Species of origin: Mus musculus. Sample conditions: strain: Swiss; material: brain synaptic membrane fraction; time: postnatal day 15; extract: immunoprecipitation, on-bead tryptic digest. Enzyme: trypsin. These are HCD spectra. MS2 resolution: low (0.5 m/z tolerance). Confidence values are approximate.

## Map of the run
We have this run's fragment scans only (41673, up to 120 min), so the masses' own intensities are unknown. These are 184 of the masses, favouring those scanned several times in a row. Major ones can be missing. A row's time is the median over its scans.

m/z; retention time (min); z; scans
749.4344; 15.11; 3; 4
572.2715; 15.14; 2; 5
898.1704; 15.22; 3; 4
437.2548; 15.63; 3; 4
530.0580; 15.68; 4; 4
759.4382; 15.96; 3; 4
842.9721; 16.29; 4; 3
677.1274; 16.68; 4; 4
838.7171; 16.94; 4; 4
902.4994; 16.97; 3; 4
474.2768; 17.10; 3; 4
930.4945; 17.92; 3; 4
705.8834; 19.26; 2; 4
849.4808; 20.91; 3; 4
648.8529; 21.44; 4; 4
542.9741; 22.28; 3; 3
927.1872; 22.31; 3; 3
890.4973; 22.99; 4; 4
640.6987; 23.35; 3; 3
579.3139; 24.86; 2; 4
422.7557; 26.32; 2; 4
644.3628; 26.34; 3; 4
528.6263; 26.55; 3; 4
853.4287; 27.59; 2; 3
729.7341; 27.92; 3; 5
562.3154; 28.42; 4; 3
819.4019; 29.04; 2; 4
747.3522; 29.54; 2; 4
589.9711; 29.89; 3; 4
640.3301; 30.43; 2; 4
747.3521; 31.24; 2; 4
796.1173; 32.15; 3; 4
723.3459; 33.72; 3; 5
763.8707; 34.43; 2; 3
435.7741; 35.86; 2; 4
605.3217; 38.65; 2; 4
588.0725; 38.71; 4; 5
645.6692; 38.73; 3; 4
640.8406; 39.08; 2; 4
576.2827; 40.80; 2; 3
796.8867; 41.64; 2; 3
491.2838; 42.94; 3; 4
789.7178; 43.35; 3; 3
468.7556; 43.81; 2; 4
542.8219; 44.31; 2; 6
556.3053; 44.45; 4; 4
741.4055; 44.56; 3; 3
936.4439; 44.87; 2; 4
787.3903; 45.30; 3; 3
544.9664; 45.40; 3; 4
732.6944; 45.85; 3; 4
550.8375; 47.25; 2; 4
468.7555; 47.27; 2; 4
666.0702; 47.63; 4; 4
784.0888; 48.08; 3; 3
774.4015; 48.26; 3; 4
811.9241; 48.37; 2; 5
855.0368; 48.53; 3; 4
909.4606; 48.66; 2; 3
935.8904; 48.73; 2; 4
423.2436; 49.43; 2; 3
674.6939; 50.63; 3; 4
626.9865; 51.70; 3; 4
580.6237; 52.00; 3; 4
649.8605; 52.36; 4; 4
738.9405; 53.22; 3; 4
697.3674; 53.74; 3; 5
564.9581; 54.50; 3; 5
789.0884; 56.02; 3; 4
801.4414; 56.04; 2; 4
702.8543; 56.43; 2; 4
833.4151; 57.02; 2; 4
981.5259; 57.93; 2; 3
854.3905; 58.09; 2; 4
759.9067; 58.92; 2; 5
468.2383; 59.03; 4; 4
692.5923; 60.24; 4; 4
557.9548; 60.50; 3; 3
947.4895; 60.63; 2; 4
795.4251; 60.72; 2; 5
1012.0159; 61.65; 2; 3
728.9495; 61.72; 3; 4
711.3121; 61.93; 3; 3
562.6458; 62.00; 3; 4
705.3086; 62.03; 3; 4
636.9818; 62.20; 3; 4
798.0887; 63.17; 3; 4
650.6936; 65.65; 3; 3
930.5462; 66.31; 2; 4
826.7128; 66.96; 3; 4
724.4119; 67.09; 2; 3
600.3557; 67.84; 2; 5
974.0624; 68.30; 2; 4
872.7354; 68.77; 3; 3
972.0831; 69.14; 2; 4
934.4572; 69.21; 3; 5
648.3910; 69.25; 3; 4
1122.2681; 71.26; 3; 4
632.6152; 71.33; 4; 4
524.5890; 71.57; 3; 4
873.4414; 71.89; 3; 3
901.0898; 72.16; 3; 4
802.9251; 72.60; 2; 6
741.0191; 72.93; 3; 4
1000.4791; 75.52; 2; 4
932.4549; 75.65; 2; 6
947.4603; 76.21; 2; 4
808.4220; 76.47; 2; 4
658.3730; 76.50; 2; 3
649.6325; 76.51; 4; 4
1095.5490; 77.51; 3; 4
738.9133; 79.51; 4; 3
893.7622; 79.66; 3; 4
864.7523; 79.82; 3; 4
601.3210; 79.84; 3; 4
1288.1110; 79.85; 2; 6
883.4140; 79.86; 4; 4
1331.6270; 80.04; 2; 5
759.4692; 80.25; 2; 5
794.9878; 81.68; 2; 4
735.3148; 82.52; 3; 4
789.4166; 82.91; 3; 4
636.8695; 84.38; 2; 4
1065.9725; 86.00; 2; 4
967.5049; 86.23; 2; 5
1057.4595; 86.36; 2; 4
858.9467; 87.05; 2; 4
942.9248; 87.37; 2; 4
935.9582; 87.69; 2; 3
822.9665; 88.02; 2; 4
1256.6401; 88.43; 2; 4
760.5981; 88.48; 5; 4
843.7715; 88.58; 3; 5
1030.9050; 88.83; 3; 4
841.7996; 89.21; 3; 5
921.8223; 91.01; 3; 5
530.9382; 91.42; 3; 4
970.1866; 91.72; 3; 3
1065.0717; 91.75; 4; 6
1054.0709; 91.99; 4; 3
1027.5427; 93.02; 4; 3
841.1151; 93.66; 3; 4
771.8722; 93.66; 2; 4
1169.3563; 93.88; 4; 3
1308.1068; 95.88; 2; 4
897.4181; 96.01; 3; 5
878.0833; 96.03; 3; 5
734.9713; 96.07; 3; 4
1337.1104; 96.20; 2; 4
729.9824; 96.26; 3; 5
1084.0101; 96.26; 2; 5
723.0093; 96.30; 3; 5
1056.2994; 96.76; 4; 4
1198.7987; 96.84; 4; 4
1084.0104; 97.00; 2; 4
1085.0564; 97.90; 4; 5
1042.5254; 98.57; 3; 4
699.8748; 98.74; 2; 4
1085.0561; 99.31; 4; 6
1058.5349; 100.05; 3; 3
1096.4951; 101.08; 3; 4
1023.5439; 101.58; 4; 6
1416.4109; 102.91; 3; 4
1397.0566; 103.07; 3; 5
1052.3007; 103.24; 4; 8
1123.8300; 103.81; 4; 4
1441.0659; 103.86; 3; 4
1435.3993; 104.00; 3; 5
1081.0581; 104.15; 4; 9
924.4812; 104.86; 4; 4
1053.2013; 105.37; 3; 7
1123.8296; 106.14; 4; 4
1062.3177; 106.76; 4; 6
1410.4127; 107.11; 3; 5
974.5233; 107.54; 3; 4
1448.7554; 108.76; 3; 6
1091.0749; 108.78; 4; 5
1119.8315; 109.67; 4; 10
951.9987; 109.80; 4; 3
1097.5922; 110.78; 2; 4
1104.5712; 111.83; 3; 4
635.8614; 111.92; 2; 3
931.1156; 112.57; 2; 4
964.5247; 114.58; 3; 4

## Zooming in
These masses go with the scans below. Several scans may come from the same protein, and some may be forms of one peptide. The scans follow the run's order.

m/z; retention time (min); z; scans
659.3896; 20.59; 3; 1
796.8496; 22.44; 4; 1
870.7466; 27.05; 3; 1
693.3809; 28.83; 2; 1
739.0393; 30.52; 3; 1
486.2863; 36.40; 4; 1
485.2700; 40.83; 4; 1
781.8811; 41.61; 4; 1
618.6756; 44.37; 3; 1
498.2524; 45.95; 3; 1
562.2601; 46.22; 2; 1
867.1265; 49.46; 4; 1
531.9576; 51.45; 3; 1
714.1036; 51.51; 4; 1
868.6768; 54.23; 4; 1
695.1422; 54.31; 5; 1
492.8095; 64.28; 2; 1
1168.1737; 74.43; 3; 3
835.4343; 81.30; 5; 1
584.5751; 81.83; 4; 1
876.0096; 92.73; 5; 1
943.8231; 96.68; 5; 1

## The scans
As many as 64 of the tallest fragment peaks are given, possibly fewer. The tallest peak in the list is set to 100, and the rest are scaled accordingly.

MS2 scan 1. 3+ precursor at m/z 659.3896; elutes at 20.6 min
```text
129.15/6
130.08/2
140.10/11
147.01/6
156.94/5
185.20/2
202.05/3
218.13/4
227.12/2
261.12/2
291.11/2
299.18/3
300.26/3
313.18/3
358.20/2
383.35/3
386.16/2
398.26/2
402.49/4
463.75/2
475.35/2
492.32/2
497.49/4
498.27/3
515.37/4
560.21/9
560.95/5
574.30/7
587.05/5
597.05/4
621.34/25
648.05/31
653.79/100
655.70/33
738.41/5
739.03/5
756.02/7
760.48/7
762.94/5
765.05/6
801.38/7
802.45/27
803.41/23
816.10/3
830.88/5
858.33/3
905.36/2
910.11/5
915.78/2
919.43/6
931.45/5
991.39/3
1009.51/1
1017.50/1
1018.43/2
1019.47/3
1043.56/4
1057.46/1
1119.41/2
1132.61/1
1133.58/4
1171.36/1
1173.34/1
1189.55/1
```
Assigned peaks: no assignments
Putative peptide: unknown

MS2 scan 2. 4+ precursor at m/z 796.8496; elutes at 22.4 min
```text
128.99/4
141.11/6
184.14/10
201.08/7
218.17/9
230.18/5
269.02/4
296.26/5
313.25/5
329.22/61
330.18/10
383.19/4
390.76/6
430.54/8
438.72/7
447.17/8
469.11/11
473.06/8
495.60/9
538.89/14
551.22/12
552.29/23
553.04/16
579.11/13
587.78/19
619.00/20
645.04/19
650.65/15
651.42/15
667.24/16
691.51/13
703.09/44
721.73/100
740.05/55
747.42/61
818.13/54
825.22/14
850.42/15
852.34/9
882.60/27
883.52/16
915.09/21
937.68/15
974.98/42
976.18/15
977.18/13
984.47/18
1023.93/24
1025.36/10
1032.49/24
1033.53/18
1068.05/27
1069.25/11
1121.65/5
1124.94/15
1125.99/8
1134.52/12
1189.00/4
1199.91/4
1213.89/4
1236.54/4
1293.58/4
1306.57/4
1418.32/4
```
Assigned peaks: {"y3 +PGR": 329.22, "y7": 645.04, "y13++": 667.24, "y16++ +DGE": 818.13, "y17++ +E": 882.60, "y19++ +GQ": 974.98, "y20++ +D": 1032.49, "y21++ +A": 1068.05, "y22++ +N": 1124.94, "y23++ +Q": 1189.00, "y26+++ +HTQ": 915.09, "b2 +LS": 201.08, "b5 +LQH": 579.11, "b11": 1236.54, "b11++": 619.00, "b12 +G": 1293.58, "b19-H2O++": 1025.36, "a5": 551.22}
Putative peptide: LSLQHTQQNADGQEDGESERNSDGSGDPGR
Est. probability: 99%

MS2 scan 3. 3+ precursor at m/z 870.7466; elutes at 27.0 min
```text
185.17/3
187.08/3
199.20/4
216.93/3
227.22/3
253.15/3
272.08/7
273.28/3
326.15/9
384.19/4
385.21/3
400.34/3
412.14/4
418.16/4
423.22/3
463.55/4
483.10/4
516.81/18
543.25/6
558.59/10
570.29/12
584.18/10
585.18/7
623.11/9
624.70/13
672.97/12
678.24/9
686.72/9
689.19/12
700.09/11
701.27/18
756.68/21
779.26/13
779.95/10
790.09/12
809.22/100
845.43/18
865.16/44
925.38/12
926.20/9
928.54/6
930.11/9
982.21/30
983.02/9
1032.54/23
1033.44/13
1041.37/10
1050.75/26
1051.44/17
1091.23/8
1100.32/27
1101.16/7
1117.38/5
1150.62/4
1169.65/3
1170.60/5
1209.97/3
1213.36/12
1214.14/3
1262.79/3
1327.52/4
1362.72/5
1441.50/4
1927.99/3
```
Assigned peaks: {"y2 +PR": 272.08, "y3 +Q": 400.34, "y5 +PS": 584.18, "y9": 1032.54, "y9++": 516.81, "y10 +H": 1169.65, "y13++ +PQY": 779.26, "y16++ +NYQ": 982.21, "y17++ +H": 1050.75, "y18++ +V": 1100.32, "y20++ +PE": 1213.36, "y20+++": 809.22, "b4": 412.14, "b8": 925.38, "b10 +QP": 1150.62, "b12 +QY": 1441.50, "b13++ +H": 790.09, "y17-H2O++": 1041.37, "y18-H2O++": 1091.23, "a4": 384.19, "precursor-H2O+++": 865.16, "b8 isotope": 926.20, "y9 isotope": 1033.44}
Putative peptide: ANPEVHNYQPQYHPDVHPSQPR
Est. probability: 99%

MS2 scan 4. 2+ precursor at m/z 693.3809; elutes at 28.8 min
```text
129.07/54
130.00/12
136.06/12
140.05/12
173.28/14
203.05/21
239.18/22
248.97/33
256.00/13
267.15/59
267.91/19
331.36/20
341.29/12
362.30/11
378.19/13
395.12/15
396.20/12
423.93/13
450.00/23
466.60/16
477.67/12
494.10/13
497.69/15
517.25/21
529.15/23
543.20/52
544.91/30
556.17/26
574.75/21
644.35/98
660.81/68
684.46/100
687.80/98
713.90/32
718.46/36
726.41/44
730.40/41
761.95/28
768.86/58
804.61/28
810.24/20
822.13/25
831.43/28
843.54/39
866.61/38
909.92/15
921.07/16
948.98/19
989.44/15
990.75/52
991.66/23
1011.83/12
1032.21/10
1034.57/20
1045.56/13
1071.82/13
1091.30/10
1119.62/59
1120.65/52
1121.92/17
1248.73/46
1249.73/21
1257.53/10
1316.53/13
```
Assigned peaks: {"y7": 730.40, "y8 +I": 843.54, "y9 +F": 990.75, "y10 +E": 1119.62, "y11 +E": 1248.73, "b2 +HE": 267.15, "b4 +EF": 543.20, "y1-H2O": 129.07, "b3-H2O": 378.19, "a2": 239.18, "precursor-H2O++": 684.46, "y9 isotope": 991.66, "y10 isotope": 1120.65, "y11 isotope": 1249.73}
Putative peptide: HEEFIATIRAAK
Est. probability: 90%

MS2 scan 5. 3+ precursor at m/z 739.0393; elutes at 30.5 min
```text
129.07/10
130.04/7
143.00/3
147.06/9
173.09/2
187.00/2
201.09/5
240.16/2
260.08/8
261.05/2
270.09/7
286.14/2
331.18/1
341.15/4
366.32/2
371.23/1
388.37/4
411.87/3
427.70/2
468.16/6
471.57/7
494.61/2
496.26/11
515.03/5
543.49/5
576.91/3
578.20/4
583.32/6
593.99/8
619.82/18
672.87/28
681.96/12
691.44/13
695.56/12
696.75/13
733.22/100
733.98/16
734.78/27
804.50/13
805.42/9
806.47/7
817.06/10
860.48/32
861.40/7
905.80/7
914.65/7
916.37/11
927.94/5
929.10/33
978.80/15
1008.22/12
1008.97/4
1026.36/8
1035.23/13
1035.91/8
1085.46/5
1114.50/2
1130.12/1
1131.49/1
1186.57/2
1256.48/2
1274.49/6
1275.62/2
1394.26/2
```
Assigned peaks: {"y1 +K": 147.06, "y3 +KL": 388.37, "y6 +SSE": 691.44, "y7 +L": 804.50, "y10 +GSH": 1085.46, "y10++": 543.49, "y11 +T": 1186.57, "y11++": 593.99, "y15++": 817.06, "y16++ +S": 860.48, "y17++ +H": 929.10, "y17+++": 619.82, "y19++ +SA": 1008.22, "b2 +LS": 201.09, "b5 +SAH": 496.26, "b6 +S": 583.32, "b9 +MSD": 916.37, "b13": 1274.49, "b18++": 914.65, "b19++ +K": 978.80, "b20++ +L": 1035.23, "y1-H2O": 129.07, "b3-H2O": 270.09, "b4-H2O": 341.15, "b13-H2O": 1256.48, "a2": 173.09, "y2 or a3": 260.08, "b20-H2O++ or b20-NH3++": 1026.36, "precursor-H2O+++": 733.22, "y7 isotope": 805.42, "b13 isotope": 1275.62}
Putative peptide: LSSAHSMSDLTGSHLSSEKLK
Est. probability: 99%

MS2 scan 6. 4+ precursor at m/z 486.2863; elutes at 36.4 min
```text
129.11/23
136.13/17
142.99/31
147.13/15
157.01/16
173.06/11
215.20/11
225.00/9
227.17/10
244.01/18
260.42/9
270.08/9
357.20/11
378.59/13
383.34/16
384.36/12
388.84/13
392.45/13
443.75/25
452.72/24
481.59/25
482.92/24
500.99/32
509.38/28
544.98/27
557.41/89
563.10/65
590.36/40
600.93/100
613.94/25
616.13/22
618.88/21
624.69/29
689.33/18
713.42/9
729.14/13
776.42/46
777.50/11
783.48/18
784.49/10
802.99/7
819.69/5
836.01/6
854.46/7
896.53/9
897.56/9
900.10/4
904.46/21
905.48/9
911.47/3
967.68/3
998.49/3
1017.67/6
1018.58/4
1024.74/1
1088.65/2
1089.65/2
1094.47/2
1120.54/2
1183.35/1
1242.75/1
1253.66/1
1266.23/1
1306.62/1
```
Assigned peaks: {"y1 +K": 147.13, "y5": 590.36, "y6 +V": 689.33, "y7 +S": 776.42, "y7++": 388.84, "y8 +Q": 904.46, "y8++": 452.72, "y9 +L": 1017.67, "y9++": 509.38, "y10 +A": 1088.65, "y10++": 544.98, "y15+++": 563.10, "y16+++ +L": 600.93, "y17+++ +A": 624.69, "b2 +AA": 142.99, "b8": 854.46, "b12": 1253.66, "y7 isotope": 777.50, "y8 isotope": 905.48, "y9 isotope": 1018.58}
Putative peptide: AALLRNNTALQSVSLRSK
Est. probability: 99%

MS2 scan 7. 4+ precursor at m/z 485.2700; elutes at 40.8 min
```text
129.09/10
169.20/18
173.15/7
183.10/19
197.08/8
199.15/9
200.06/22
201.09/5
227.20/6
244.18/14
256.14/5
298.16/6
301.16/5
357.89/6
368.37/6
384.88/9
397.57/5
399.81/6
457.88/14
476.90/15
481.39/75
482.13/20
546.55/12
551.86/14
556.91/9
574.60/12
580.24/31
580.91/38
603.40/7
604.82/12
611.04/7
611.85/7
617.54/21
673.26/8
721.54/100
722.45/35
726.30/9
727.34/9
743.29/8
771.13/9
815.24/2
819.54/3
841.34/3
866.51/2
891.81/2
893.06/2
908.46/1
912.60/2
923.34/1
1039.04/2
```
Assigned peaks: {"y9++": 551.86, "y9+++": 368.37, "y10++ +G": 580.24, "y12++ +GK": 673.26, "y13++ +P": 721.54, "y14++ +V": 771.13, "b2 +AQ": 200.06, "b3 +T": 301.16, "y7-NH3": 841.34, "b2-NH3": 183.10}
Putative peptide: AQTPVPGKGPFGRDELLR
Est. probability: 90%

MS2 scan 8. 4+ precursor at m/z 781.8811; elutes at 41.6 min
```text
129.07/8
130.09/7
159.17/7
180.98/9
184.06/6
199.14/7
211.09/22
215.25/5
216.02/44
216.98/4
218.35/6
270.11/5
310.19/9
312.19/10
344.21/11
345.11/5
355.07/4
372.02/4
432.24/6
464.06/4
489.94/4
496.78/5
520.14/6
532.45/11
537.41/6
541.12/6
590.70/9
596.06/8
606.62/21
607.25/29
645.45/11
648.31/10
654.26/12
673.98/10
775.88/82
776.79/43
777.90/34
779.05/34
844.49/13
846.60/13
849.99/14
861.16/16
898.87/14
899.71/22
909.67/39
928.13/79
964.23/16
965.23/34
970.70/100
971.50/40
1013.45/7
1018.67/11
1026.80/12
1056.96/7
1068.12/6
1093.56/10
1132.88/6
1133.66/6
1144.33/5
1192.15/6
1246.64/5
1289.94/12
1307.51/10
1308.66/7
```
Assigned peaks: {"y5": 532.45, "y11++": 537.41, "y13 +TD": 1289.94, "y16++ +SSS": 775.88, "y18++ +GL": 861.16, "y19++ +P": 909.67, "y22++ +SDD": 1068.12, "y29+++": 928.13, "y30+++ +Q": 970.70, "y31+++ +Q": 1013.45, "b2 +SQ": 216.02, "b3 +Q": 344.21, "b8": 846.60, "b13": 1307.51, "b13++": 654.26, "b21++": 1026.80, "b2-NH3": 199.14, "b16-H2O++": 779.05, "b13 isotope": 1308.66}
Putative peptide: SQQSSARTSGSDDPGLSSSTDSAQALASLGKK
Est. probability: 90%

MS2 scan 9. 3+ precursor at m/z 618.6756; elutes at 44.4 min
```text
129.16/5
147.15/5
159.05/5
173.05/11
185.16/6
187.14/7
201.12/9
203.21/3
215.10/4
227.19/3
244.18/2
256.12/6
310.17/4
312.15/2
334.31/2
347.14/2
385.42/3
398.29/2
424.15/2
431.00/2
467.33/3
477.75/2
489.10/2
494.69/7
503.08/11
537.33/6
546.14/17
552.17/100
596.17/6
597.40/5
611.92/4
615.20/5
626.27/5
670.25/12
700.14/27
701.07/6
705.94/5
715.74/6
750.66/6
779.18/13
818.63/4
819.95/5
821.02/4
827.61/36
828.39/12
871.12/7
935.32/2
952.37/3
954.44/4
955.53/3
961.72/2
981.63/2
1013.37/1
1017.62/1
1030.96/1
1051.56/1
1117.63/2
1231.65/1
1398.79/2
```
Assigned peaks: {"y1 +K": 147.15, "y9": 954.44, "y9++": 477.75, "y10 +Y": 1117.63, "y13 +PAL": 1398.79, "y13++": 700.14, "y14++ +T": 750.66, "y15++ +G": 779.18, "y16++ +P": 827.61, "y16+++": 552.17, "y17++ +S": 871.12, "b2 +LS": 201.12, "y16-H2O++": 818.63, "y16-H2O+++": 546.14, "a2": 173.05}
Putative peptide: LSPGTPALYSEAAAHLKK
Est. probability: 99%

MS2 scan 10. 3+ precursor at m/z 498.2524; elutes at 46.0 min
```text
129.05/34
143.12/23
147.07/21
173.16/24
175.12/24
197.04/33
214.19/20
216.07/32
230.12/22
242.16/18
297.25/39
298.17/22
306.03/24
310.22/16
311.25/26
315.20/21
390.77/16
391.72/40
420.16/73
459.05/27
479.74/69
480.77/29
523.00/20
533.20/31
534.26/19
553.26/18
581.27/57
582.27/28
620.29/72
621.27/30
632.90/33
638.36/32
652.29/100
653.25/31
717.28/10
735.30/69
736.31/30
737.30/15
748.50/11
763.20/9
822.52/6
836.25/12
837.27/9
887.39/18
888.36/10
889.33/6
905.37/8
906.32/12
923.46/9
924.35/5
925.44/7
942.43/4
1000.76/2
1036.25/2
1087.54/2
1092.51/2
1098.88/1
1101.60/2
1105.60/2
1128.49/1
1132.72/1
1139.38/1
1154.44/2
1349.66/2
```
Assigned peaks: {"y1 +R": 175.12, "y2 +M": 306.03, "y3 +N": 420.16, "y4 +L": 533.20, "y5 +S": 620.29, "y6 +D": 735.30, "y7 +T": 836.25, "y8 +S": 923.46, "b2 +QI": 242.16, "y6-H2O": 717.28, "y8-H2O": 905.37, "y8-NH3": 906.32, "b5-NH3": 553.26, "b9-H2O": 942.43, "a2": 214.19, "y5 isotope": 621.27, "y6 isotope": 736.31, "y8 isotope": 924.35}
Putative peptide: QILSQSTDSLNMR
Est. probability: 99%

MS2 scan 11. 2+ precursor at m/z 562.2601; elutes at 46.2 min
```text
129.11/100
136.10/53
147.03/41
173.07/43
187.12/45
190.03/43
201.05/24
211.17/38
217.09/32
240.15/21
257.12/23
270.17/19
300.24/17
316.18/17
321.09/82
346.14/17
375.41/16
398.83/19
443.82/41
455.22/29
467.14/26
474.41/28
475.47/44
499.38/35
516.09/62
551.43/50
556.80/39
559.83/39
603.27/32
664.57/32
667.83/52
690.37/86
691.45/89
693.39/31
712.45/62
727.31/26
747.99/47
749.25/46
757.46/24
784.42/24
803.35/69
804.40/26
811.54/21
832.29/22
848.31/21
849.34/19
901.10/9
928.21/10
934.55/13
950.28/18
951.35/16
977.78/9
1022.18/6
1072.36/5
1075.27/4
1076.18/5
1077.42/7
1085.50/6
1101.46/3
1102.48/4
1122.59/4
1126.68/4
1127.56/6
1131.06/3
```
Assigned peaks: {"y1 +K": 147.03, "y3 +AQ": 346.14, "y4 +Q": 474.41, "y5 +E": 603.27, "y6 +S": 690.37, "y7 +L": 803.35, "y8 +M": 934.55, "b1 +(+42.01)-M(+15.99)": 190.03, "b2 +M": 321.09, "b7": 849.34, "y1-H2O": 129.11, "y2-H2O": 257.12, "b7-NH3": 832.29, "y7 isotope": 804.40}
Putative peptide: (+42.01)-M(+15.99)MLSEQAQK
Est. probability: 90%
Alternative assignments: (+42.01)-MM(+15.99)LSEQAQK (prob. 5%)

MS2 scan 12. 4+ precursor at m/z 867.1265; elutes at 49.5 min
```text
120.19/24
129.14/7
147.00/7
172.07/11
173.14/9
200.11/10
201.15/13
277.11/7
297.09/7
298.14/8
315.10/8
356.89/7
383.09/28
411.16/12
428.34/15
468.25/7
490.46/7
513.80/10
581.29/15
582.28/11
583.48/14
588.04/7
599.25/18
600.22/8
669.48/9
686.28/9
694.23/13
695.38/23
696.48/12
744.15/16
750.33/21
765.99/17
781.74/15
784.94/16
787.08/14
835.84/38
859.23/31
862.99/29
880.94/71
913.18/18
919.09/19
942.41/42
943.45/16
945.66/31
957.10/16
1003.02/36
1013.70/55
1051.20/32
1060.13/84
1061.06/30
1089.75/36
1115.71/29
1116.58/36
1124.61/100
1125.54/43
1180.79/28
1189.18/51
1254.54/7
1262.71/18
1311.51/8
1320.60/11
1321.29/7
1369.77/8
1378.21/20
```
Assigned peaks: {"y1 +K": 147.00, "y13++": 765.99, "y15++ +DD": 880.94, "y15+++": 588.04, "y16++ +E": 945.66, "y18++ +DN": 1060.13, "y19++ +E": 1124.61, "y19+++": 750.33, "y20++ +E": 1189.18, "y21++ +F": 1262.71, "y23+++ +DD": 919.09, "y26+++ +GNL": 1013.70, "b2 +QA": 200.11, "b3 +D": 315.10, "b4 +I": 428.34, "b6 +GN": 599.25, "b7++ +L": 356.89, "b9 +DD": 942.41, "y1-H2O": 129.14, "y2-NH3": 201.15, "y19-H2O++": 1115.71, "b3-H2O": 297.09, "b3-NH3": 298.14, "b4-NH3": 411.16, "b5-NH3": 468.25, "b6-H2O": 581.29, "b7-H2O": 694.23, "b7-NH3": 695.38, "a2": 172.07, "y27+++ or y18-H2O++": 1051.20, "precursor-H2O++++": 862.99, "imm F": 120.19, "b6 isotope": 600.22, "b7-NH3 isotope": 696.48, "b9 isotope": 943.45}
Putative peptide: QADIGNLDDFEEDNEDDDENRVNQEEKAAK
Est. probability: 90%

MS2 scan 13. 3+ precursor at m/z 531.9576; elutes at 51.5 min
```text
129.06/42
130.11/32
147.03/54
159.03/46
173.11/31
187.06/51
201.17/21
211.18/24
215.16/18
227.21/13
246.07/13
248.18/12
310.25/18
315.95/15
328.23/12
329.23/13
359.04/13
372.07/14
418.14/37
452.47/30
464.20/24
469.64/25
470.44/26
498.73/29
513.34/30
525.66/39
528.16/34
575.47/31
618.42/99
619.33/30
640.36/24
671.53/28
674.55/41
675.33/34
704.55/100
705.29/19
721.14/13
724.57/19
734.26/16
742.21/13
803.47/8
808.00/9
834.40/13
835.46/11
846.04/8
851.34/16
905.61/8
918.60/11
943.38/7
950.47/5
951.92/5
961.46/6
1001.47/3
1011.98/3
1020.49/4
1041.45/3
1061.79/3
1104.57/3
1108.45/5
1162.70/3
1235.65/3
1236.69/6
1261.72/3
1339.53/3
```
Assigned peaks: {"y1 +K": 147.03, "y2 +V": 246.07, "y3 +L": 359.04, "y7++": 372.07, "y10++ +LRH": 575.47, "y11++ +E": 640.36, "y12++ +E": 704.55, "y13+++ +E": 513.34, "b2 +GE": 187.06, "b7": 851.34, "b11": 1235.65, "b11++": 618.42, "b12++ +L": 674.55, "b13++ +V": 724.57, "y1-H2O": 129.06, "y11-NH3": 1261.72, "b7-NH3": 834.40, "a2": 159.03, "b3 or y6++": 315.95}
Putative peptide: GEEELRHLEAALVK
Est. probability: 99%

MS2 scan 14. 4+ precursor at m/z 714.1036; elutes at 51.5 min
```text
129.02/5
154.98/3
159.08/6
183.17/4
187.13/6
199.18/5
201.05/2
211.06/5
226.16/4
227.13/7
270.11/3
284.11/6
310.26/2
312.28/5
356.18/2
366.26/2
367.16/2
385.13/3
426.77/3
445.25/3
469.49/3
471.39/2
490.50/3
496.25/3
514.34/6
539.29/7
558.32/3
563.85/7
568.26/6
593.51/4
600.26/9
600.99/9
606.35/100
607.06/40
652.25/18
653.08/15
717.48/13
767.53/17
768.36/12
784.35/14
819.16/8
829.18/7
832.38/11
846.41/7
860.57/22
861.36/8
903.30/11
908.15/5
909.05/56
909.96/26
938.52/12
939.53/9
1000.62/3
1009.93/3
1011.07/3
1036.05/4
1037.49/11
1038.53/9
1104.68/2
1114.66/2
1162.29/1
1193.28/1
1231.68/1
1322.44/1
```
Assigned peaks: {"y9++": 539.29, "y13++": 767.53, "y14++ +E": 832.38, "y15++ +G": 860.57, "y16++ +P": 909.05, "y16+++": 606.35, "b2 +IL": 227.13, "b7": 784.35, "b9 +PG": 938.52, "b10 +V": 1037.49, "b25+++": 903.30, "y1-H2O": 129.02, "a2": 199.18, "a3": 312.28, "b10 isotope": 1038.53}
Putative peptide: ILLEDEAPGVPGETEPEPGYRGDREK
Est. probability: 99%

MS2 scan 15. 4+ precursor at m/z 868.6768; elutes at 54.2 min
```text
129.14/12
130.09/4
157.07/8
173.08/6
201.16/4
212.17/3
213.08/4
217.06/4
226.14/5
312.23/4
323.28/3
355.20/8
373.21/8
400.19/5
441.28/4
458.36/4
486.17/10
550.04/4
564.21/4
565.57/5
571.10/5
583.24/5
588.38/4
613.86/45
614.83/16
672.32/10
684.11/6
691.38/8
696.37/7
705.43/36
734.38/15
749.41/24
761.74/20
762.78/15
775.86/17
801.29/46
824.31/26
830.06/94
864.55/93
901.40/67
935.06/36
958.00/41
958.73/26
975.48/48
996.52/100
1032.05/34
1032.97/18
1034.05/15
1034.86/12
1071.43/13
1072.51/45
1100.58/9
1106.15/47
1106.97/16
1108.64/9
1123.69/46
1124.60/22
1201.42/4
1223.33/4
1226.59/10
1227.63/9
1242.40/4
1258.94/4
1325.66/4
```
Assigned peaks: {"y11": 1226.59, "y11++": 613.86, "y18++": 975.48, "y19++ +I": 1032.05, "y20+++ +H": 734.38, "y23++ +GGS": 1201.42, "y23+++": 801.29, "y24++ +D": 1258.94, "y26+++ +GK": 901.40, "y28+++ +AV": 958.00, "y29+++ +D": 996.52, "y31+++ +DL": 1072.51, "y32+++ +T": 1106.15, "b2 +GV": 157.07, "b4 +TD": 373.21, "b5 +L": 486.17, "b7 +DA": 672.32, "b11": 1071.43, "b15++": 705.43, "b16++ +I": 761.74, "b23++": 1123.69, "b23+++": 749.41, "b4-H2O": 355.20, "b6-H2O": 583.24, "a2": 129.14, "a5": 458.36, "y15++ or b25+++": 824.31, "y20++ or a12": 1100.58, "precursor-H2O++++": 864.55, "y11 isotope": 1227.63}
Putative peptide: GVTDLDAVGKDGGSHIDSTVSPHPQEPMLTASPR
Est. probability: 99%

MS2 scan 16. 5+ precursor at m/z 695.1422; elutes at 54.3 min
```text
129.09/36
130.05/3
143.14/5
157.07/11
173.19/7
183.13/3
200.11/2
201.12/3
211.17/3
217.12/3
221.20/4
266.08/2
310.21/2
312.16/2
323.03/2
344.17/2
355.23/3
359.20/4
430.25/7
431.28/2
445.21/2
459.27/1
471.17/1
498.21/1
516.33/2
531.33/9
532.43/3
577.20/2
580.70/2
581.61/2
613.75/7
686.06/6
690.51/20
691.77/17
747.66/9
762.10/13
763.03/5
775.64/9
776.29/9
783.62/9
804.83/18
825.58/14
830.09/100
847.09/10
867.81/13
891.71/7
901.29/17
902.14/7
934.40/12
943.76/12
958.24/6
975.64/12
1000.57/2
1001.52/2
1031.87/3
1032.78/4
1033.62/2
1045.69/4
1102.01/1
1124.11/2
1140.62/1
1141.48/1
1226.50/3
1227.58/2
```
The same neutral mass as scan 15, at another charge and at about the same time. The peaks in common include scan 15's b2, b16++, y11, y18++ and y26+++.
Assigned peaks: {"y3 +SPR": 359.20, "y4 +A": 430.25, "y5 +T": 531.33, "y7 +ML": 775.64, "y9 +EP": 1001.52, "y11 +PQ": 1226.50, "y18++": 975.64, "y26+++": 901.29, "y27+++ +V": 934.40, "b2 +GV": 157.07, "b16++": 762.10, "b26+++": 867.81, "b28+++ +PM": 943.76, "b4-H2O": 355.23, "a2": 129.09, "precursor-H2O^5": 691.77, "y4 isotope": 431.28, "y5 isotope": 532.43, "y11 isotope": 1227.58}
Putative peptide: GVTDLDAVGKDGGSHIDSTVSPHPQEPMLTASPR
Est. probability: 99%

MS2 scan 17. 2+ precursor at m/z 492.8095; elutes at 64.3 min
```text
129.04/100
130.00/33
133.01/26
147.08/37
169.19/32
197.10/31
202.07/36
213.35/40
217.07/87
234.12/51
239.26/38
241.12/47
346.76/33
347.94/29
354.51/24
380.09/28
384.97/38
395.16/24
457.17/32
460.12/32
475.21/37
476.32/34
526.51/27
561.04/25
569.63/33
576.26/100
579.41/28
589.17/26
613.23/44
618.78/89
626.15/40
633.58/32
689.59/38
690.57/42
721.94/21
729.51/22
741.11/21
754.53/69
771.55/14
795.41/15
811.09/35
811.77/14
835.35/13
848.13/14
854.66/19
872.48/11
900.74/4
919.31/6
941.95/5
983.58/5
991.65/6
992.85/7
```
Assigned peaks: no assignments
Putative peptide: not identified

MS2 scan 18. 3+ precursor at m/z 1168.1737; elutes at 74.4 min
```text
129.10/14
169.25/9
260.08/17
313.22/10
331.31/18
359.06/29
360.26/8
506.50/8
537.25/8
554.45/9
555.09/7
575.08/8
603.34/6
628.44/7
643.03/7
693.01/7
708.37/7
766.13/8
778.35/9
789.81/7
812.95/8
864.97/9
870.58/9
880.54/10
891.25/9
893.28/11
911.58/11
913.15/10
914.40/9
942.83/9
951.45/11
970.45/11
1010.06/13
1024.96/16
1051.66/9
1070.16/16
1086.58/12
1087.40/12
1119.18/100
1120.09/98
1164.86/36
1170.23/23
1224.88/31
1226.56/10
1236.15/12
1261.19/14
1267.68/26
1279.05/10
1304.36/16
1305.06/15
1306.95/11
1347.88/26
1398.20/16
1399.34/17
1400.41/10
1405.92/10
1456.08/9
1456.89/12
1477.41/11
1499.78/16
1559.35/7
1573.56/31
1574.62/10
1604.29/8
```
Assigned peaks: {"y8": 913.15, "y20++": 1119.18, "y22++ +IV": 1224.88, "y24++ +SA": 1304.36, "y25++ +S": 1347.88, "y26++ +T": 1398.20, "y27++ +D": 1456.08, "b3 +SDG": 260.08, "b4 +V": 359.06, "b7 +FSD": 708.37, "y1-H2O": 129.10, "b6-H2O": 575.08, "b31-H2O++": 1604.29, "b4 isotope": 360.26}
Putative peptide: SDGVFSDTSSAIVPSTHMPDANPEFSSGEM(+15.99)QMK
Est. probability: 40%
Alternative assignments: SDGVFSDTSSAIVPSTHM(+15.99)PDANPEFSSGEMQMK (prob. 30%); SDGVFSDTSSAIVPSTHMPDANPEFSSGEMQM(+15.99)K (prob. 20%)

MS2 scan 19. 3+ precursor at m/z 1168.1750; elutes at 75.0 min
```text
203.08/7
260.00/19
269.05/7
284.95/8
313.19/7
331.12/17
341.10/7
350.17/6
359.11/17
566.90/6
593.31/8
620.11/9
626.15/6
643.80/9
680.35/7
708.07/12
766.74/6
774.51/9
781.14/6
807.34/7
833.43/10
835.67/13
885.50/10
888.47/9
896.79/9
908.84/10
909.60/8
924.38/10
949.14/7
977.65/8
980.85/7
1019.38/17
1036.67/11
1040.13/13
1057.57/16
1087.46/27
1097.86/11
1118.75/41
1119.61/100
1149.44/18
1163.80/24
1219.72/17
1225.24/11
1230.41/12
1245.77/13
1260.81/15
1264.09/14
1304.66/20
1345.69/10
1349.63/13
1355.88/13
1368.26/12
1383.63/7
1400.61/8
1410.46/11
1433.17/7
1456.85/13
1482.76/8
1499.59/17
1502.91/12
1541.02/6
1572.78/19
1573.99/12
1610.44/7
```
Assigned peaks: {"y11++": 643.80, "y12 +N": 1400.61, "y20++": 1118.75, "y22++ +IV": 1225.24, "y23++ +A": 1260.81, "y28++": 1499.59, "y29++ +F": 1572.78, "b2 +SD": 203.08, "b3 +G": 260.00, "b4 +V": 359.11, "b6 +FS": 593.31, "b7 +D": 708.07, "y12-NH3": 1383.63, "b4-H2O": 341.10, "b12-H2O": 1149.44, "b14-H2O": 1345.69, "a4": 331.12, "a7": 680.35}
Putative peptide: SDGVFSDTSSAIVPSTHMPDANPEFSSGEM(+15.99)QMK
Est. probability: 55%
Alternative assignments: SDGVFSDTSSAIVPSTHMPDANPEFSSGEMQM(+15.99)K (prob. 35%)

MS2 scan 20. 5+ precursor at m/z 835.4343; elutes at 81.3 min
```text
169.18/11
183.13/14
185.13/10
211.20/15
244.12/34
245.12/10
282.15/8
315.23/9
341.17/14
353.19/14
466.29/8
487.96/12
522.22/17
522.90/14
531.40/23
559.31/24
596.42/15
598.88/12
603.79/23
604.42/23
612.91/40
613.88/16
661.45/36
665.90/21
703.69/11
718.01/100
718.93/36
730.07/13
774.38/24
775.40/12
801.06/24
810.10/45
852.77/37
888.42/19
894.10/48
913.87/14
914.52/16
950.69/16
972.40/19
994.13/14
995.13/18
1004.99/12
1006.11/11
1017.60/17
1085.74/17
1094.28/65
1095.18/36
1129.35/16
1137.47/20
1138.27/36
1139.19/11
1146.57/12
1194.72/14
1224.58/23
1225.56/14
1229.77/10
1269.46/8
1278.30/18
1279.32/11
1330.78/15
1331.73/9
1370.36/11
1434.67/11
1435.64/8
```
Assigned peaks: {"y2 +PK": 244.12, "y3 +A": 315.23, "y5 +PF": 559.31, "y8 +GGT": 774.38, "y9 +N": 888.42, "y10 +E": 1017.60, "y11 +E": 1146.57, "y18++": 995.13, "y20++ +PT": 1094.28, "y21++ +S": 1137.47, "y23++ +AL": 1229.77, "y24++ +P": 1278.30, "y26++ +PS": 1370.36, "y26+++": 913.87, "b8++": 487.96, "b9++ +S": 531.40, "b10 +Y": 1224.58, "b10++": 612.91, "b11++ +P": 661.45, "b12 +L": 1434.67, "b12++": 718.01, "b14++ +PS": 810.10, "b17++ +PAL": 950.69, "b18++ +S": 994.13, "b26+++": 972.40, "y24+++ or y16++": 852.77, "b16++ or b24+++": 894.10, "y8 isotope": 775.40, "b10 isotope": 1225.56, "b12 isotope": 1435.64}
Putative peptide: WRPHSPNVSYPLPSPALSPTERLPFSLEENGGTPFAPK
Est. probability: 90%

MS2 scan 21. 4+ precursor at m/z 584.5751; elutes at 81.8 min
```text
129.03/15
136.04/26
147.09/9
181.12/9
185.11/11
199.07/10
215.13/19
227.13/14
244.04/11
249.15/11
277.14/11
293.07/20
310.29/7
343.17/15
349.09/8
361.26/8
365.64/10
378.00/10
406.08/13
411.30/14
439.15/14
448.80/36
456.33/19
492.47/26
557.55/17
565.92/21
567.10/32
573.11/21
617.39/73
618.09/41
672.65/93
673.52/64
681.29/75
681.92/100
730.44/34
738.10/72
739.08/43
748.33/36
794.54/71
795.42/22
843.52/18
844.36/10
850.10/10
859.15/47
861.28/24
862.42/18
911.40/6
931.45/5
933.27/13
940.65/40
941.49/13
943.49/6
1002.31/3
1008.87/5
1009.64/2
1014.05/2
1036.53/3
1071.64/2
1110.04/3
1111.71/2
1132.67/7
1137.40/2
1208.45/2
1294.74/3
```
Assigned peaks: {"y1 +K": 147.09, "y3 +TL": 361.26, "y3++": 181.12, "y9": 1132.67, "y9++": 567.10, "y10++ +T": 617.39, "y11++ +Q": 681.29, "y12++ +I": 738.10, "y12+++": 492.47, "y13++ +L": 794.54, "y14++ +E": 859.15, "y14+++": 573.11, "y15++ +Y": 940.65, "b2 +QD": 244.04, "b3 +V": 343.17, "b4 +I": 456.33, "b5++ +Y": 310.29, "b6 +E": 748.33, "b7 +L": 861.28, "y1-H2O": 129.03, "y14-H2O++": 850.10, "y15-H2O++": 931.45, "b2-NH3": 227.13, "b4-NH3": 439.15, "b7-H2O": 843.52, "imm Y": 136.04, "b7-H2O isotope": 844.36}
Putative peptide: QDVIYELIQTELHHVRTLK
Est. probability: 99%

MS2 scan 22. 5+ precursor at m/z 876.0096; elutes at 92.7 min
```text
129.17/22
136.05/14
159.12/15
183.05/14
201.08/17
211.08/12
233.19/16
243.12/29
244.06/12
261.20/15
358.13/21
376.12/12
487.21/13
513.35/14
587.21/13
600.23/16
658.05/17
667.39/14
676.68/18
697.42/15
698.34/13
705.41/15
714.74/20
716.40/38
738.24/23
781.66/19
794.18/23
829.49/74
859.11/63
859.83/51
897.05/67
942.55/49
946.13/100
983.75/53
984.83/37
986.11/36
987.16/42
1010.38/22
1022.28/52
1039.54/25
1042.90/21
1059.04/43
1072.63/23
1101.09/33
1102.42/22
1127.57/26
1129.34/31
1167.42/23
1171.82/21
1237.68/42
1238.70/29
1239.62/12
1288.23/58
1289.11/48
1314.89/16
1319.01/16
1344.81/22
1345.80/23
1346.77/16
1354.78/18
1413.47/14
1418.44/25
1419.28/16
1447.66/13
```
Assigned peaks: {"y2 +EL": 261.20, "y3 +D": 376.12, "y4 +H": 513.35, "y15++": 986.11, "y18++ +ATD": 1129.34, "y20++ +SE": 1237.68, "y21++ +T": 1288.23, "y21+++": 859.11, "y22++ +L": 1344.81, "y22+++": 897.05, "y23++ +F": 1418.44, "y23+++": 946.13, "y24+++ +L": 983.75, "b5": 587.21, "b6 +E": 716.40, "b7 +I": 829.49, "b8 +L": 942.55, "y2-H2O": 243.12, "imm Y": 136.05}
Putative peptide: KLSEEEILENQDLFLTSEATDYGRQLHDDYFYHDEL
Est. probability: 99%

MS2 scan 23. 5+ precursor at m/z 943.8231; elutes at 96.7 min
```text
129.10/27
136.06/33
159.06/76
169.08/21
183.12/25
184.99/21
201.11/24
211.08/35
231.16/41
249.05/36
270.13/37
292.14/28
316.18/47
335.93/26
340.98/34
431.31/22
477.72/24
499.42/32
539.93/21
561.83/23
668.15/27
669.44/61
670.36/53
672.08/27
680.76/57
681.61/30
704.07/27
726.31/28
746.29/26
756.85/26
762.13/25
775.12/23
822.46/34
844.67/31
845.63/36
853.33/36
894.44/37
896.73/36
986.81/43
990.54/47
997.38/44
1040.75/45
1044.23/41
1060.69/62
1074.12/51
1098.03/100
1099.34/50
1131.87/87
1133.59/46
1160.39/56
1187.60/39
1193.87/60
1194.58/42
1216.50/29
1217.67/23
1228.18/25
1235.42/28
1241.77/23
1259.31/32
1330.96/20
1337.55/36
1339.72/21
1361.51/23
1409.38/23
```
Assigned peaks: no assignments
Putative peptide: no confident match

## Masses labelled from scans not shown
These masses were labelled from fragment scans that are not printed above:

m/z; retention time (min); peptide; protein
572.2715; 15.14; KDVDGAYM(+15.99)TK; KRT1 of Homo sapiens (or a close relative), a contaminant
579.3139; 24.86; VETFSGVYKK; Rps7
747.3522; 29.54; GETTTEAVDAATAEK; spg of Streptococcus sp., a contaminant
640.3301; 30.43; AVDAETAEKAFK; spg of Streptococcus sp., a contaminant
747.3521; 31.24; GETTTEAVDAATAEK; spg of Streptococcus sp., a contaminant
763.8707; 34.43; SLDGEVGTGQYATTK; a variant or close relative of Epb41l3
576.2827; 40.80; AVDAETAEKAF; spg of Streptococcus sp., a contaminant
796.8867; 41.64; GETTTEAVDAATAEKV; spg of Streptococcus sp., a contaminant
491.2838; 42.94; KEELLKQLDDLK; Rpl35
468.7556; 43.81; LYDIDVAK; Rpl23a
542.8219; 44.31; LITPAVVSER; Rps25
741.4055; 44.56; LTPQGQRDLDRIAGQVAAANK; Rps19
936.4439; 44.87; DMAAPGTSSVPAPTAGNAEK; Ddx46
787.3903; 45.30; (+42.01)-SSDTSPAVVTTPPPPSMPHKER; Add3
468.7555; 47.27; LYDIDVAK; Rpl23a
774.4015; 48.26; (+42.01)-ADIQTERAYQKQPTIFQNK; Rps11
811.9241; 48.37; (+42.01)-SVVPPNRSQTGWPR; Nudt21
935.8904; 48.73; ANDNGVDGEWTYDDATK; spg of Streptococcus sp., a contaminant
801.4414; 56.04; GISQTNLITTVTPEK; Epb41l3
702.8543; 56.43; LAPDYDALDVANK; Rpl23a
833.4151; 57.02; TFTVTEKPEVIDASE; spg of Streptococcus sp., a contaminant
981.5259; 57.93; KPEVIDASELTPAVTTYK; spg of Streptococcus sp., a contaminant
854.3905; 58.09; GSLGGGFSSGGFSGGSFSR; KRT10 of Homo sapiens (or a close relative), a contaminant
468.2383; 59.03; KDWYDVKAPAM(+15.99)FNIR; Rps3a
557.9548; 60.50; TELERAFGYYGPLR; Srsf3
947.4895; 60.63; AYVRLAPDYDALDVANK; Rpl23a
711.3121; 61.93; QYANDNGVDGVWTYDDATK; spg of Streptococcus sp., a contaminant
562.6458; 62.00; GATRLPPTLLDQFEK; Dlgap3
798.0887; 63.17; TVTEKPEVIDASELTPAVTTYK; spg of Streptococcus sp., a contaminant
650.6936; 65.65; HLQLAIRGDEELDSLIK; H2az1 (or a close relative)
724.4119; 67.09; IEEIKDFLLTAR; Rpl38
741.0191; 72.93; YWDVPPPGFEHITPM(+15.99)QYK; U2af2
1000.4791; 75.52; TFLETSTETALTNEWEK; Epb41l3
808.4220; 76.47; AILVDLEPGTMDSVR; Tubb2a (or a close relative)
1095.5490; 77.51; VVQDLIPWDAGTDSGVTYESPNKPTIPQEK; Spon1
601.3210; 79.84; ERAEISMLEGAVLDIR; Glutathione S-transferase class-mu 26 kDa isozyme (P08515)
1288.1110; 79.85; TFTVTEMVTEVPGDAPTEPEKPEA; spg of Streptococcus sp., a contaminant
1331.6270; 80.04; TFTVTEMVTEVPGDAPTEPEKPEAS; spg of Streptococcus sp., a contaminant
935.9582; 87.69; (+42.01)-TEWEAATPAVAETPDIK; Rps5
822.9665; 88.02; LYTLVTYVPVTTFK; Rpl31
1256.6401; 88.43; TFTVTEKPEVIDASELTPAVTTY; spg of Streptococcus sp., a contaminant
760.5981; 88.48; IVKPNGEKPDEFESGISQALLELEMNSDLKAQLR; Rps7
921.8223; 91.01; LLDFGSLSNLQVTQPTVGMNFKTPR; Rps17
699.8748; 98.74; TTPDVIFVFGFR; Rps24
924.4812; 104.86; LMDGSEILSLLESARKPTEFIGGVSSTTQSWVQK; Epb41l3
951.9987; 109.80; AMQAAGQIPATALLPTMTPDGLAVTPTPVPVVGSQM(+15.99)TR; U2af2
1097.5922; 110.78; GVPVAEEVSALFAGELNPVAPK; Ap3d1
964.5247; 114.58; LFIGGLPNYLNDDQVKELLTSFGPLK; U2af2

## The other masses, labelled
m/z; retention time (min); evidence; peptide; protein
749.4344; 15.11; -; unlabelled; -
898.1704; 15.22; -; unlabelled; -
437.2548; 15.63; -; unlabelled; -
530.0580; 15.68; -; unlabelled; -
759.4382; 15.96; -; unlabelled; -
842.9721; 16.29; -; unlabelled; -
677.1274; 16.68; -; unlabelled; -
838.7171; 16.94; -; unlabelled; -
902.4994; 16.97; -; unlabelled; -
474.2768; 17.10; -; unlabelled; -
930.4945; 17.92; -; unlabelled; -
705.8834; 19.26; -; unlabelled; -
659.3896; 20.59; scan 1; unlabelled; -
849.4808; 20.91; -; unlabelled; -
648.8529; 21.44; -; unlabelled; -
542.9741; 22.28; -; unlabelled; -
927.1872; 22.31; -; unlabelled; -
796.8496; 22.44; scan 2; LSLQHTQQNADGQEDGESERNSDGSGDPGR; Nos1ap
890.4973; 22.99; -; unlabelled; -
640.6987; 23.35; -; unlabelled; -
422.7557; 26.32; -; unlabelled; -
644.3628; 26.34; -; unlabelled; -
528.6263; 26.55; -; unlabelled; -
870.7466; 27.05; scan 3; ANPEVHNYQPQYHPDVHPSQPR; Epb41l4b
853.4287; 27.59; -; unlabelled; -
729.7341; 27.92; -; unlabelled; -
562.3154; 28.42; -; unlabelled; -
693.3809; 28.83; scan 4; HEEFIATIRAAK; Zc2hc1a
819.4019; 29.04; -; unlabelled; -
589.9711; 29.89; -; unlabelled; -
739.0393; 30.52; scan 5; LSSAHSMSDLTGSHLSSEKLK; Rab11fip2
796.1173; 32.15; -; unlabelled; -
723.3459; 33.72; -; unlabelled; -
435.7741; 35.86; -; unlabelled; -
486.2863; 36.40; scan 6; AALLRNNTALQSVSLRSK; Arhgef2
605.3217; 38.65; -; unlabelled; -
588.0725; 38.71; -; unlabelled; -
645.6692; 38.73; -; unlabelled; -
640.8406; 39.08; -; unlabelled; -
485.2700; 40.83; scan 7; AQTPVPGKGPFGRDELLR; Arhgef2
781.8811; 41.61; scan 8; SQQSSARTSGSDDPGLSSSTDSAQALASLGKK; Ehbp1
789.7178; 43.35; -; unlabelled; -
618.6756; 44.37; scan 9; LSPGTPALYSEAAAHLKK; Epb41l4b
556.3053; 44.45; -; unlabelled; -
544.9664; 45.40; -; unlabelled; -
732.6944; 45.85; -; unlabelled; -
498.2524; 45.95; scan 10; QILSQSTDSLNMR; Arhgef2
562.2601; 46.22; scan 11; (+42.01)-M(+15.99)MLSEQAQK (site uncertain); Rab11fip2
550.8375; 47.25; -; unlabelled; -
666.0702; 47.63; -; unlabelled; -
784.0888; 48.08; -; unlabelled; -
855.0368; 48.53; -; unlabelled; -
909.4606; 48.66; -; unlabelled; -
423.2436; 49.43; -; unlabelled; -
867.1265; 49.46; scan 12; QADIGNLDDFEEDNEDDDENRVNQEEKAAK; Ehbp1
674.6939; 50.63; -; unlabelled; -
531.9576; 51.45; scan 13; GEEELRHLEAALVK; Srrm2
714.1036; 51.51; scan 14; ILLEDEAPGVPGETEPEPGYRGDREK; Chd3
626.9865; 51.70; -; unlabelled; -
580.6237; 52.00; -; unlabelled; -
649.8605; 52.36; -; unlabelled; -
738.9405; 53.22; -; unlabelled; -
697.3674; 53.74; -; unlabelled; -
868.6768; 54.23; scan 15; GVTDLDAVGKDGGSHIDSTVSPHPQEPMLTASPR; Nos1ap
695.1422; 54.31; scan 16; GVTDLDAVGKDGGSHIDSTVSPHPQEPMLTASPR; Nos1ap
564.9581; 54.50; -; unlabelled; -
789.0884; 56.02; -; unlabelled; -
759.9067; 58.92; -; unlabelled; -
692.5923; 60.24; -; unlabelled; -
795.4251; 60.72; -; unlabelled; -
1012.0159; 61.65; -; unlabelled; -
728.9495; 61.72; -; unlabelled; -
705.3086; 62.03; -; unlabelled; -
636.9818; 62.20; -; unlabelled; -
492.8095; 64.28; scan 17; unlabelled; -
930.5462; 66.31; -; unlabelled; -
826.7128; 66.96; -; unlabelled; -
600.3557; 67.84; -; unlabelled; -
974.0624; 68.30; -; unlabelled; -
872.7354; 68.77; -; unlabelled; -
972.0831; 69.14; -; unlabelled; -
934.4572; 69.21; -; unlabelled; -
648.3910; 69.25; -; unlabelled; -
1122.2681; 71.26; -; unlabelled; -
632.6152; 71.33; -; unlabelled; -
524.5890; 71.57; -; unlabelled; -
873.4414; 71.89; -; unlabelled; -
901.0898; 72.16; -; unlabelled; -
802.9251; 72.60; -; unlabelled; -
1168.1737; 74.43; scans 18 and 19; SDGVFSDTSSAIVPSTHMPDANPEFSSGEM(+15.99)QMK (site uncertain); Rab11fip2
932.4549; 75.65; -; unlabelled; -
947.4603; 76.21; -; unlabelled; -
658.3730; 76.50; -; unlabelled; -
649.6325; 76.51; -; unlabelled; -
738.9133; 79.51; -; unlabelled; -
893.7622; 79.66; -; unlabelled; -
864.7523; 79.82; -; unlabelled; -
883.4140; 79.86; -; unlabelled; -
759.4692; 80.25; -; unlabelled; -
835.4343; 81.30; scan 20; WRPHSPNVSYPLPSPALSPTERLPFSLEENGGTPFAPK; Epb41l4b
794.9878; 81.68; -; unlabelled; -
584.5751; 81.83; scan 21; QDVIYELIQTELHHVRTLK; Arhgef2
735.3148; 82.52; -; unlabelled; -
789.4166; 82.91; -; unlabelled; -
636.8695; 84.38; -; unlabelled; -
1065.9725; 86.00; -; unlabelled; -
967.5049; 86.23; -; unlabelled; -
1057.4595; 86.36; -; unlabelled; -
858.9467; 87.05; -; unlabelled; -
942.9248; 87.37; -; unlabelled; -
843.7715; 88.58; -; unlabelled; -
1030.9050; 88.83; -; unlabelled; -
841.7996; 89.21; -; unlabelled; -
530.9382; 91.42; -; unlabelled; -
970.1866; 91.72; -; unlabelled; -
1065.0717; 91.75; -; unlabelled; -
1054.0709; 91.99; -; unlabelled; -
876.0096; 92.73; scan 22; KLSEEEILENQDLFLTSEATDYGRQLHDDYFYHDEL; Rcn2
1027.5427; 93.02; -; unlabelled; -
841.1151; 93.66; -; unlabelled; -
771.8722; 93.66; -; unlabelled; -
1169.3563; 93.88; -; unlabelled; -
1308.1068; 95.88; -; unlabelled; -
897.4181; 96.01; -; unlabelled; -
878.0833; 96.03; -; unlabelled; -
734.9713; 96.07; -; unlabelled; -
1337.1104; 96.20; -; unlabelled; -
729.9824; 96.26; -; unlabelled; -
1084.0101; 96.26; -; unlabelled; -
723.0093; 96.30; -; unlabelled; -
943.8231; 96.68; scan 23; unlabelled; -
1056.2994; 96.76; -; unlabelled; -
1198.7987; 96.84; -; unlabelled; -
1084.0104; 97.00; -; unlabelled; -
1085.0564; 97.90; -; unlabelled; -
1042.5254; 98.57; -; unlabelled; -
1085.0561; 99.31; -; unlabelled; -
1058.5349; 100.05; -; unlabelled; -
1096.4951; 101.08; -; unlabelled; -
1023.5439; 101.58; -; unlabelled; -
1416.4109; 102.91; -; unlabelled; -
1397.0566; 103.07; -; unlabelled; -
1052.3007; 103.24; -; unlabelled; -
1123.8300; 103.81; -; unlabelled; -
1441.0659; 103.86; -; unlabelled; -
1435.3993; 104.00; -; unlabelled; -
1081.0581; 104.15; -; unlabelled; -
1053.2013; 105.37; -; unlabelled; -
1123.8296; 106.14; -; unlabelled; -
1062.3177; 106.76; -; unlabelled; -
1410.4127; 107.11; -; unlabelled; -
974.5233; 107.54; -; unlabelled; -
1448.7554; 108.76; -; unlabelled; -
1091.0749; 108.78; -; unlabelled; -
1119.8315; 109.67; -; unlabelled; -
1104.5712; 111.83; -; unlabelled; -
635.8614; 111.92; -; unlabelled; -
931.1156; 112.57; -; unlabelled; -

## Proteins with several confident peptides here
- Scans 2, 15 and 16: 2 peptides of Carboxyl-terminal PDZ ligand of neuronal nitric oxide synthase protein (Nos1ap, Q9D3A8). These scans cover residues 166-195 and 231-264 of its 503 residues.
- Scans 3, 9 and 20: 3 peptides of Erythrocyte membrane protein band 4.1 like 4b (Epb41l4b, A2ALK6). These scans cover residues 440-499 and 541-558 of its 899 residues.
- Scans 5, 11, 18 and 19: 3 peptides of Rab11 family-interacting protein 2 (Rab11fip2, G3XA57). These scans cover residues 1-9, 176-208 and 222-242 of its 512 residues.
- Scans 6, 7, 10 and 21: 4 peptides of Rho guanine nucleotide exchange factor 2 (Arhgef2, Q60875). These scans cover residues 96-113, 169-181, 238-256 and 454-471 of its 985 residues.
- Scans 8 and 12: 2 peptides of EH domain-binding protein 1 (Ehbp1, Q69ZW3). These scans cover residues 180-209 and 666-697 of its 1231 residues.